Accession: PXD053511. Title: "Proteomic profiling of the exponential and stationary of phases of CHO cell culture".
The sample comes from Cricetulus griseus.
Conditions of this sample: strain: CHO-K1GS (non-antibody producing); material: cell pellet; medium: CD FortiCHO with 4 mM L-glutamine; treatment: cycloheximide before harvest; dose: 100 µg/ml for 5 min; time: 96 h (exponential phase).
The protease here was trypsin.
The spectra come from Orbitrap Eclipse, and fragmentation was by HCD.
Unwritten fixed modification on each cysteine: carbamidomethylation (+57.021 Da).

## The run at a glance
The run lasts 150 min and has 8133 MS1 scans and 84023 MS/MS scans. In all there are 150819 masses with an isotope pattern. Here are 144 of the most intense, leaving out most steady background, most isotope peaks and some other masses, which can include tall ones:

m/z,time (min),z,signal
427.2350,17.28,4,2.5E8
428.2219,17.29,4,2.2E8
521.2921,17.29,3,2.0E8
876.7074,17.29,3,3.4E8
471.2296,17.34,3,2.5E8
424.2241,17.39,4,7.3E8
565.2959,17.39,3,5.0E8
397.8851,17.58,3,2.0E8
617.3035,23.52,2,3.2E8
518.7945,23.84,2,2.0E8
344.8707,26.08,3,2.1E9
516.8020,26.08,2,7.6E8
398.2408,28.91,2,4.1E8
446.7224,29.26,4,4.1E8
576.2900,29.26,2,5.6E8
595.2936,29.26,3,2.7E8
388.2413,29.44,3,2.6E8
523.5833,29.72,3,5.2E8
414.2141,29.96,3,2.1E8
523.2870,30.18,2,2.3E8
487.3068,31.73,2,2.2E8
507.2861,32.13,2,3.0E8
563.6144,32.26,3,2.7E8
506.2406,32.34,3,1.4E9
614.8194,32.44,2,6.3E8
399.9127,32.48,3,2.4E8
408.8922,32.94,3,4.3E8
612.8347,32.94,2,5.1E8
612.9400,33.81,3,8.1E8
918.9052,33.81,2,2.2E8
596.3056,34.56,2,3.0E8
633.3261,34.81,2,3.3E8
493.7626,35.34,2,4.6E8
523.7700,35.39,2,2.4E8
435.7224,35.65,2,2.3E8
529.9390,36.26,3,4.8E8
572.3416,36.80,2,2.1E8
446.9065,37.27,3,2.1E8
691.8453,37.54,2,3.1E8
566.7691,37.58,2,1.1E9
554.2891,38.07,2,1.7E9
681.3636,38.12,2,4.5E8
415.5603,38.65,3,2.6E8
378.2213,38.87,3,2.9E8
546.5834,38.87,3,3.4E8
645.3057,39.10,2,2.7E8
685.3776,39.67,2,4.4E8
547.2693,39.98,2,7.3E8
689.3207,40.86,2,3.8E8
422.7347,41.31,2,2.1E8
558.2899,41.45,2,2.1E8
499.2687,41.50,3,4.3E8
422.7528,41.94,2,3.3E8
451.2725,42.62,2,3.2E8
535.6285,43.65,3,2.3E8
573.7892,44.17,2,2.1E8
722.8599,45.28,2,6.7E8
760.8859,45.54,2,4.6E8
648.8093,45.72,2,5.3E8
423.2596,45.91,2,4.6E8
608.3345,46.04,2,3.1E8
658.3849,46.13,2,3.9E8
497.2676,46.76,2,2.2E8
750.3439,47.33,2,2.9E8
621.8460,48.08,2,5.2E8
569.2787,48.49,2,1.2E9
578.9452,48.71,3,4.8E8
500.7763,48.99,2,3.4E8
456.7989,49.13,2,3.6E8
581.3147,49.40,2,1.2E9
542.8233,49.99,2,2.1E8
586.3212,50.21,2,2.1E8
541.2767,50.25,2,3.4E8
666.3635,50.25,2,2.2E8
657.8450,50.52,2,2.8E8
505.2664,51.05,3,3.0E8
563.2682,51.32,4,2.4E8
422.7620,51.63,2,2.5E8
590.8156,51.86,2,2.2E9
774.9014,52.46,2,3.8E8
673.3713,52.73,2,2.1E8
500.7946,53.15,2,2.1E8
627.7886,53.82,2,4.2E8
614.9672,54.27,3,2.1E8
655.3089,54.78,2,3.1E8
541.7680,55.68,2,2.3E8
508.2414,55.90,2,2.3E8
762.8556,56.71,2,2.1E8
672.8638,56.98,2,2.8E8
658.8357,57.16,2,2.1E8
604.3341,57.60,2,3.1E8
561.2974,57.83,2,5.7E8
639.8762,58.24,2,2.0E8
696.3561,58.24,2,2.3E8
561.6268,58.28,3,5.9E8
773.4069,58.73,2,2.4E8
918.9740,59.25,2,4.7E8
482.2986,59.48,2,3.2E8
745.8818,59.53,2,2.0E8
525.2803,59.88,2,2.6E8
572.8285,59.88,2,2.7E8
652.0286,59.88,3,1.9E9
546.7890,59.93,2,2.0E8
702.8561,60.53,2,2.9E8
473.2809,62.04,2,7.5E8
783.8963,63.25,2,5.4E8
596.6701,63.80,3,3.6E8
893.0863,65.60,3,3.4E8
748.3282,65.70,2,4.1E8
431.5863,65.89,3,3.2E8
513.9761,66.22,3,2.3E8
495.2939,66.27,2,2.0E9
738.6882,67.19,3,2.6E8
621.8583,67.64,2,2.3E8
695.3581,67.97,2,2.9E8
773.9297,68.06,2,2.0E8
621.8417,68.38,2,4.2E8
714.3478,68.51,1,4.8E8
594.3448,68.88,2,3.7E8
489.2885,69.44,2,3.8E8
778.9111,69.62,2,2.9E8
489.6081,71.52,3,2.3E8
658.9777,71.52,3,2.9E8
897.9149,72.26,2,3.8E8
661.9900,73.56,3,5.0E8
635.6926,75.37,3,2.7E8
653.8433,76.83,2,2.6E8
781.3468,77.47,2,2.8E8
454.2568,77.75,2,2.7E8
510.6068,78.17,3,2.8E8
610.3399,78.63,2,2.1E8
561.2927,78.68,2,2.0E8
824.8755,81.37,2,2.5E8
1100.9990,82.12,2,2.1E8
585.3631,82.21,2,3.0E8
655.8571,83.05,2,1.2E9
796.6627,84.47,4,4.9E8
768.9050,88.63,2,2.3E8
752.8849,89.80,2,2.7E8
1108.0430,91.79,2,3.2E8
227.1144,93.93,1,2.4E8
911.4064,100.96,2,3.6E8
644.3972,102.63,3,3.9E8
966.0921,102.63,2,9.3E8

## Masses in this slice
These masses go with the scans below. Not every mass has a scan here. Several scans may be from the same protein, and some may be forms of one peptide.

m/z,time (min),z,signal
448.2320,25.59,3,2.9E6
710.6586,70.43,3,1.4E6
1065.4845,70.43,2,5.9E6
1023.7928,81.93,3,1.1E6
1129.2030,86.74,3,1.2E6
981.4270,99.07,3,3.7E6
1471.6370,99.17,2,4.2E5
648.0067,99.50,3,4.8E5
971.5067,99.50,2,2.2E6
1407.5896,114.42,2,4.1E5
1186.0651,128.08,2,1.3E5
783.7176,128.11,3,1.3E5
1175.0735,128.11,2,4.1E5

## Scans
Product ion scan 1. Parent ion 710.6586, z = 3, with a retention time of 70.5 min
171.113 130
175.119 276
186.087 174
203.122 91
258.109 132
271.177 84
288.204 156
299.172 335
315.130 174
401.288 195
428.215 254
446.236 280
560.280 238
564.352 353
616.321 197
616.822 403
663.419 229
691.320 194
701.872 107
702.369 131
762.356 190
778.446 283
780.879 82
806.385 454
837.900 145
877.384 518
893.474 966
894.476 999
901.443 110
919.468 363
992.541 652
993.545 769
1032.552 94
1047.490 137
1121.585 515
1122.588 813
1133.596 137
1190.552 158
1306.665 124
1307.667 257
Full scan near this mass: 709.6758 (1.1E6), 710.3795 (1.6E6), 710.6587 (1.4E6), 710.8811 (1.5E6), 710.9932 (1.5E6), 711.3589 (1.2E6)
Match: ETFGVNNTGYGIDAMNPSSR (prob. 0.90)
Identified fragments: y1 175.119; y4 446.236; y5 560.280; y6 691.320; y8 877.384; y10 1047.490
Likely interfering peptide: LGQEVDDVYLIR (2+, m/z 710.38): b2 171.113; y2 288.204; b3 299.172; y3 401.288; b4 428.215; y4 564.352; y5 663.419; y6 778.446; y7 893.474; y8 992.541; y9 1121.585; y11 1306.665

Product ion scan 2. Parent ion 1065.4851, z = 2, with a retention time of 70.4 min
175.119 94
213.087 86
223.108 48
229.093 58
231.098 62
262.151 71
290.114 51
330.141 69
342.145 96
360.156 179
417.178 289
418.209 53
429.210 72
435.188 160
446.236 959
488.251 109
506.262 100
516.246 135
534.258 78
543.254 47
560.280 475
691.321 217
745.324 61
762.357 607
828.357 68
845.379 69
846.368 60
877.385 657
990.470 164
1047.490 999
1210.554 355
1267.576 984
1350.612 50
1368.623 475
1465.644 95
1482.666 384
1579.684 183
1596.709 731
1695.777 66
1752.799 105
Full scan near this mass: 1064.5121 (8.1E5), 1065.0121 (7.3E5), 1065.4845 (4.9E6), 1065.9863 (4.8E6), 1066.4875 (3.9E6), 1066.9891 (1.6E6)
Same neutral mass as scan 1, at another charge and at about the same time. Shared peaks include that scan's y1, y4, y5, y6, y8 and y10.
Match: ETFGVNNTGYGIDAMNPSSR (prob. 0.99)
Identified fragments: y1 175.119; b2-H2O 213.087; internal-NN 229.093; b2 231.098; y2 262.151; internal-NNT 330.141; b3-H2O 360.156; b4-H2O 417.178; internal-FGVN 418.209; y4-NH3 429.210; b4 435.188; y4 446.236; a5 506.262; b5-H2O 516.246; b5 534.258; y5-NH3 543.254; y5 560.280; y6 691.321; y7 762.357; b8-H2O 845.379; b8-NH3 846.368; y8 877.385; y9 990.470; y10 1047.490; y11 1210.554; y12 1267.576; y14-NH3 1465.644; y14 1482.666; y15-NH3 1579.684; y15 1596.709; y16 1695.777; y17 1752.799

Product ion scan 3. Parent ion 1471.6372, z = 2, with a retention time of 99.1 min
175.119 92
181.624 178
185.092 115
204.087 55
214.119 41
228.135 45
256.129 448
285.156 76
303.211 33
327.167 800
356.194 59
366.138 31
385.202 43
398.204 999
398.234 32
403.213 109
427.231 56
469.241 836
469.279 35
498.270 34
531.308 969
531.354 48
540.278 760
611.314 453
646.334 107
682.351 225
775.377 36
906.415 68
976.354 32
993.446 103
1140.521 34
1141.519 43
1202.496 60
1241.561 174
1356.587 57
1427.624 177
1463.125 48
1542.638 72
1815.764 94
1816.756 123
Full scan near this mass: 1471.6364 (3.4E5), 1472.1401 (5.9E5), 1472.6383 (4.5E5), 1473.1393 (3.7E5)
Match: [Acetyl]-AAAAAAAAAAGDSDSWDADTFSMEDPMRK (prob. 0.99)
Identified fragments: b2 185.092; internal-AAA 214.119; a3 228.135; b3 256.129; internal-AAAA 285.156; y2 303.211; b4 327.167; internal-PMR 385.202; b5 398.204; b6 469.241; y4 531.308; b7 540.278; b8 611.314; y5 646.334; b9 682.351; y6 775.377; y7 906.415; y8 993.446; y9 1140.521; y9 isotope 1141.519; y10 1241.561; y11 1356.587; y12 1427.624; precursor-NH3++ 1463.125; y15 1815.764; y15 isotope 1816.756

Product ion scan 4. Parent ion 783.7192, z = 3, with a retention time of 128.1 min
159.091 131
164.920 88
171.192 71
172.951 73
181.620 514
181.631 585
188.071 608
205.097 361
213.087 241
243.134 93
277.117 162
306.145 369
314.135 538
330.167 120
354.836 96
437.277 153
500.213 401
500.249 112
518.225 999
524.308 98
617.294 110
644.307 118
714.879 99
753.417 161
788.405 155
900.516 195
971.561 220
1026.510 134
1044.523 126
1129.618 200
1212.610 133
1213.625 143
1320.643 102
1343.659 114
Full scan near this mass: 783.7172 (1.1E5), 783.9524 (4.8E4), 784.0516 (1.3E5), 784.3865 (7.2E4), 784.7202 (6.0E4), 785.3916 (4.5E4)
Match: ELSLAGTVADSPAMLFEVPDTW (prob. 0.90)
Identified fragments: W immonium 159.091; y1 205.097; internal-PD 213.087; b2 243.134; internal-FE 277.117; y2 306.145; internal-PDT 314.135; b3 330.167; y4-H2O 500.213; y4 518.225; y5 617.294; b8-H2O 753.417; b11-H2O 1026.510; b11 1044.523; b13 1212.610; b14 1343.659

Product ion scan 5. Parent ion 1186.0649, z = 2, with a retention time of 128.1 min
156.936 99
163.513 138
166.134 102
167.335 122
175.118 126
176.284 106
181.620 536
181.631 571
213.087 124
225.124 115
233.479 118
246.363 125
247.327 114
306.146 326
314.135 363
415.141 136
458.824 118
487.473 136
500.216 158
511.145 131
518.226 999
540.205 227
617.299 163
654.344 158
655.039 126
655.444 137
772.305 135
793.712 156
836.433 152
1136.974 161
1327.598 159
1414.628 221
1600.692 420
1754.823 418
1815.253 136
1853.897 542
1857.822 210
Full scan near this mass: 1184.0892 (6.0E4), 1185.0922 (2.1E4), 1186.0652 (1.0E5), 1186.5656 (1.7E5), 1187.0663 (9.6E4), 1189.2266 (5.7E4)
Match: ELSLAGTVADSPAMLFEVPDTW with a sodium ion in place of a proton (+21.982 Da) (unlocalised) (prob. 0.40)
Identified fragments: internal-PD 213.087; b2-H2O 225.124; y2 306.146; internal-PDT 314.135; y4-H2O 500.216; y4 518.226; y5 617.299; b7-H2O 654.344; y11 1327.598; y12 1414.628; y14 1600.692; b17 1754.823; b18 1853.897; y17 1857.822

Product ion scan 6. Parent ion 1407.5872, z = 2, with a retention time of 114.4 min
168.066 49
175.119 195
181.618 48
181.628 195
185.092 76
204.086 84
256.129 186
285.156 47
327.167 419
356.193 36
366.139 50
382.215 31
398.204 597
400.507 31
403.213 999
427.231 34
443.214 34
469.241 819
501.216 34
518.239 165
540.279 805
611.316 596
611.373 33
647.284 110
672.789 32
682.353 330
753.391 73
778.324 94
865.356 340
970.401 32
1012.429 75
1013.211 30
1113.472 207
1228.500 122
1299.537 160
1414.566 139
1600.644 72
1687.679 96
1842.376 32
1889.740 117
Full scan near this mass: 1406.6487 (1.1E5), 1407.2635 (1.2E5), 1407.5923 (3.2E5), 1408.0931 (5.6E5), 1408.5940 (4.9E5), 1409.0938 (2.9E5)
Against scan 3, this peptide measures about 128.10 Da lighter. Shared peaks include that scan's b2, b3, b4, b5, b6, b7, b8 and b9. Moved by the same mass: that scan's y4 to 403.213 (y3 here), y5 to 518.239 (y4 here), y6 to 647.284 (y5 here), y7 to 778.324 (y6 here), y8 to 865.356 (y7 here).
Match: [Acetyl]-AAAAAAAAAAGDSDSWDADTFSMEDPMR (prob. 0.99)
Identified fragments: y1 175.119; b2 185.092; b3 256.129; internal-AAAA 285.156; b4 327.167; b5 398.204; y3 403.213; b6 469.241; y4-NH3 501.216; y4 518.239; b7 540.279; b8 611.316; y5 647.284; b9 682.353; b10 753.391; y6 778.324; y7 865.356; y8 1012.429; y9 1113.472; y10 1228.500; y11 1299.537; y12 1414.566; y13 1600.644; y14 1687.679; y16 1889.740

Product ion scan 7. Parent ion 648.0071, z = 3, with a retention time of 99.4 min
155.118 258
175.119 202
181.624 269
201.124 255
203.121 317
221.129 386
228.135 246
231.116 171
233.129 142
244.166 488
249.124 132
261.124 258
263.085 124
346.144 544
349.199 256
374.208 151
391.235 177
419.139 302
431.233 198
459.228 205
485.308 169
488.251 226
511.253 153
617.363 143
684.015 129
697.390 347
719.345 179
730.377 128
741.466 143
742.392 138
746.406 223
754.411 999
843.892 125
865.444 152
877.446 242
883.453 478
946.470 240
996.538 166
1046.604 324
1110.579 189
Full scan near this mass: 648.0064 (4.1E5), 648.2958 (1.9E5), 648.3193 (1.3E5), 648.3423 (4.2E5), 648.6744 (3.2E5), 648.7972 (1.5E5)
Match: VMDIPYLNLEGPDLQPK (prob. 0.99)
Identified fragments: a2 203.121; internal-LN 228.135; b2 231.116; internal-PY-CO 233.129; y2 244.166; internal-PY 261.124; b3 346.144; y6++ 349.199; internal-IPY 374.208; a4 431.233; b4 459.228; y4 485.308; internal-PYLN 488.251; y6 697.390; b6 719.345; internal-PYLNLE 730.377; y13++ 742.392; y7 754.411; y8-H2O 865.444; y8 883.453; b8 946.470; y9 996.538; y10 1110.579

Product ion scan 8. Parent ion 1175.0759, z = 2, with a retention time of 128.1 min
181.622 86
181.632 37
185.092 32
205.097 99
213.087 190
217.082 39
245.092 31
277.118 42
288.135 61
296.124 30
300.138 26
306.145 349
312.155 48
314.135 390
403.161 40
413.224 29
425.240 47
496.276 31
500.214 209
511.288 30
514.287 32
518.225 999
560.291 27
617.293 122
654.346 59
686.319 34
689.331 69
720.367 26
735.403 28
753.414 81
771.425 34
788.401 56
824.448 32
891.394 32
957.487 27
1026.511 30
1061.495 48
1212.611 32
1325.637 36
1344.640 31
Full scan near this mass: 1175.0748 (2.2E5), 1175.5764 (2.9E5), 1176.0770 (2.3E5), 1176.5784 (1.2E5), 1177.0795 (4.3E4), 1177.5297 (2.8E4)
The same neutral mass as scan 4, at another charge and at about the same time. Shared peaks include that scan's b13, y1, y2, y4 and y5.
Match: ELSLAGTVADSPAMLFEVPDTW (prob. 0.90)
Identified fragments: internal-SP 185.092; y1 205.097; internal-PD 213.087; internal-DT 217.082; internal-FE 277.118; y2-H2O 288.135; internal-PDT-H2O 296.124; internal-PAM 300.138; y2 306.145; b3-H2O 312.155; internal-PDT 314.135; y3-H2O 403.161; internal-PAML 413.224; b4-H2O 425.240; b5-H2O 496.276; y4-H2O 500.214; b5 514.287; y4 518.225; internal-PAMLF 560.291; y5 617.293; b7-H2O 654.346; internal-PAMLFE 689.331; b8-H2O 753.414; b8 771.425; b9-H2O 824.448; b10 957.487; b11-H2O 1026.511; b13 1212.611; b14-H2O 1325.637

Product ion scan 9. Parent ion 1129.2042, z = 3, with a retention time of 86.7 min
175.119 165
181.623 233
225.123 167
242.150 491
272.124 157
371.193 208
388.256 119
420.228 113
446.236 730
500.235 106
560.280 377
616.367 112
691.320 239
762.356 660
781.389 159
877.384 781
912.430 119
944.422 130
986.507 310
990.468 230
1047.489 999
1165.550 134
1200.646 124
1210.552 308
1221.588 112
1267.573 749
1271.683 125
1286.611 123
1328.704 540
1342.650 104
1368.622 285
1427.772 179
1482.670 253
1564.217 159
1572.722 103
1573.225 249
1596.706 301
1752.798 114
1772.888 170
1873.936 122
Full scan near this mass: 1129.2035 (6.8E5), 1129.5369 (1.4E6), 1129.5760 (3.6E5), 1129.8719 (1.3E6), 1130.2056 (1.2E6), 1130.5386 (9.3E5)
Relative to scan 2, the neutral mass is about 1255.64 Da heavier. Recurring here: that scan's y8, y9, y10, y11, y12, y14, y15 and y17.
Match: LQEESDLELAKETFGVNNTGYGIDAMNPSSR (prob. 0.99)
Identified fragments: y1 175.119; b2-NH3 225.123; b2 242.150; b3 371.193; y4 446.236; b4 500.235; y5 560.280; y6 691.320; y7 762.356; y8 877.384; b8 944.422; y9 990.468; y10 1047.489; y11 1210.552; y23++ 1221.588; y12 1267.573; y25++ 1342.650; y13 1368.622; y14 1482.670; y29-NH3++ 1564.217; y29++ 1572.722; y29++ isotope 1573.225; y15 1596.706; y17 1752.798
Likely interfering peptide: EAALTSEEVGADLEQVEVLQK (2+, m/z 1129.58): b3 272.124; y3 388.256; y5 616.367; y10 1200.646; y11 1271.683; b13 1286.611; y12 1328.704; y13 1427.772; y16 1772.888; y17 1873.936

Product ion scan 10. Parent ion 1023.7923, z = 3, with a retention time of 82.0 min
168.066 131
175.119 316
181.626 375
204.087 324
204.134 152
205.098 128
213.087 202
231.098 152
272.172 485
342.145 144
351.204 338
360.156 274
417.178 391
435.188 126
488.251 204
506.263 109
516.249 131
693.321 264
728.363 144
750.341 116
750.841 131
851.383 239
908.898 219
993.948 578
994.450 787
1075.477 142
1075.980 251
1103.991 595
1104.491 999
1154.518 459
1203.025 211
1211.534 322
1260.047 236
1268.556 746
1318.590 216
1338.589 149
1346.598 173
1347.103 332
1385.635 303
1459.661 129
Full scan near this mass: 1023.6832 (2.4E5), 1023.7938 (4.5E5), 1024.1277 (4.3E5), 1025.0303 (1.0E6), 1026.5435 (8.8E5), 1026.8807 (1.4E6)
Relative to scan 2, this peptide measures about 939.40 Da heavier. Recurring here: scan 2's b2 and b4. Shifted by that mass: scan 2's y4 to 1385.635 (y12 here).
Match: ETFGVNNTGYGIDAMNPSSRDDFTEFGK (prob. 0.99)
Identified fragments: y2 204.134; internal-FG 205.098; b2-H2O 213.087; b2 231.098; y3 351.204; b3-H2O 360.156; b4-H2O 417.178; b4 435.188; b5-H2O 516.249; y12++ 693.321; y6 728.363; y13++ 750.341; y13++ isotope 750.841; y15++ 851.383; y16++ 908.898; y18++ 993.948; y18++ isotope 994.450; y19++ 1075.477; y19++ isotope 1075.980; y20++ 1103.991; y20++ isotope 1104.491; y21++ 1154.518; y22-NH3++ 1203.025; y22++ 1211.534; y23-NH3++ 1260.047; y23++ 1268.556; y25++ 1346.598; y25++ isotope 1347.103; y12 1385.635

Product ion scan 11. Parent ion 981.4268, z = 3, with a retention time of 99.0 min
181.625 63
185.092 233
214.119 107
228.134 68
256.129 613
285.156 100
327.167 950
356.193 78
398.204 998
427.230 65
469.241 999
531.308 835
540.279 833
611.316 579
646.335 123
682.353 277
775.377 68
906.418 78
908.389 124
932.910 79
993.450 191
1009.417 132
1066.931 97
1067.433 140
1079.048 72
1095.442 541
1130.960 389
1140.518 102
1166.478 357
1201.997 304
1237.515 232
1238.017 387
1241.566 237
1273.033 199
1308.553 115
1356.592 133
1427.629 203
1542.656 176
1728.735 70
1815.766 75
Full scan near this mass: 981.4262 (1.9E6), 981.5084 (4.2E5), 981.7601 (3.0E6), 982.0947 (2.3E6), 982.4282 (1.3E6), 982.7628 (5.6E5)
The same neutral mass as scan 3, at another charge and at about the same time. The peaks in common include scan 3's y6, y7, y8, y9, y10, y11, y12 and y15.
Match: [Acetyl]-AAAAAAAAAAGDSDSWDADTFSMEDPMRK (prob. 0.99)
Identified fragments: b2 185.092; internal-AAA 214.119; a3 228.134; b3 256.129; internal-AAAA 285.156; b4 327.167; b5 398.204; b6 469.241; y4 531.308; b7 540.279; b8 611.316; y5 646.335; b9 682.353; y6 775.377; y7 906.418; y15++ 908.389; y8 993.450; y17++ 1009.417; y18++ 1066.931; y18++ isotope 1067.433; y19++ 1095.442; y20++ 1130.960; y9 1140.518; y21++ 1166.478; y22++ 1201.997; y23++ 1237.515; y23++ isotope 1238.017; y10 1241.566; y24++ 1273.033; y25++ 1308.553; y11 1356.592; y12 1427.629; y13 1542.656; y14 1728.735; y15 1815.766

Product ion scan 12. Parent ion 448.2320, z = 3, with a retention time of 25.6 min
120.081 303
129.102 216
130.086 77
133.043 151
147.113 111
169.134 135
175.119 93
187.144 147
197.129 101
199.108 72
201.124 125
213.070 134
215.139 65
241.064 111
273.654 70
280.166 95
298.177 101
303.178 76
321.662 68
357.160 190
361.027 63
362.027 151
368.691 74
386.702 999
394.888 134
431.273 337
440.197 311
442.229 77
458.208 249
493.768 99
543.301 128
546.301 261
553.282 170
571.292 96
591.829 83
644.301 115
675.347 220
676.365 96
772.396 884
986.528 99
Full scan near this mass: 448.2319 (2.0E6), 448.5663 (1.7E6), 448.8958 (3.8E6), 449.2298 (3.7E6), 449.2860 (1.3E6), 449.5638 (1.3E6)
Match: CPVTIPEDQRK (prob. 0.99)
Identified fragments: y1-H2O 129.102; y1-NH3 130.086; a1 133.043; y1 147.113; internal-PV-CO 169.134; internal-TI-CO 187.144; internal-PV 197.129; internal-VT 201.124; internal-TI 215.139; y4++ 273.654; internal-PVT-H2O 280.166; internal-PVT 298.177; b3 357.160; y6++ 386.702; y10+++ 394.888; y3 431.273; b4-H2O 440.197; precursor-H2O+++ 442.229; b4 458.208; y8++ 493.768; y9++ 543.301; y4 546.301; b5-H2O 553.282; b5 571.292; y10++ 591.829; y5 675.347; y6 772.396; y8 986.528

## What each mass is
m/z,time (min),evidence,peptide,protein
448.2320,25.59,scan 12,CPVTIPEDQRK,Parn
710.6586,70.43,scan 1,ETFGVNNTGYGIDAMNPSSR,Eif3j
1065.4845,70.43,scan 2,ETFGVNNTGYGIDAMNPSSR,Eif3j
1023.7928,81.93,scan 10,ETFGVNNTGYGIDAMNPSSRDDFTEFGK,Eif3j
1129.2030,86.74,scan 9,LQEESDLELAKETFGVNNTGYGIDAMNPSSR,Eif3j
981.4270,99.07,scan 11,[Acetyl]-AAAAAAAAAAGDSDSWDADTFSMEDPMRK,Eif3j
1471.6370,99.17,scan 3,[Acetyl]-AAAAAAAAAAGDSDSWDADTFSMEDPMRK,Eif3j
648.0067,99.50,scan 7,VMDIPYLNLEGPDLQPK,Parn
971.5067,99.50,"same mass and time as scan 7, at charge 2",VMDIPYLNLEGPDLQPK,Parn
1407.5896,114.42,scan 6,[Acetyl]-AAAAAAAAAAGDSDSWDADTFSMEDPMR,Eif3j
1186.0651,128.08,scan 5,"ELSLAGTVADSPAMLFEVPDTW and a sodium ion in place of a proton (+21.982 Da), position not fixed by the fragments (only a guess)","Parn, if the peptide is right"
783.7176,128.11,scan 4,ELSLAGTVADSPAMLFEVPDTW,Parn
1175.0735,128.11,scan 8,ELSLAGTVADSPAMLFEVPDTW,Parn

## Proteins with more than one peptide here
- Scans 1, 2, 3, 6, 9, 10 and 11: 5 peptides of Eukaryotic translation initiation factor 3 subunit J (Eif3j, A0A8C2LMG5). These scans cover residues 2-30 and 126-164 of its 261 residues.
- Scans 4, 7, 8 and 12: 3 peptides of Poly(A)-specific ribonuclease PARN (Parn, A0A9J7GF52). These scans cover residues 162-172, 420-436 and 635-656 of its 656 residues. Scan 5 may belong here too.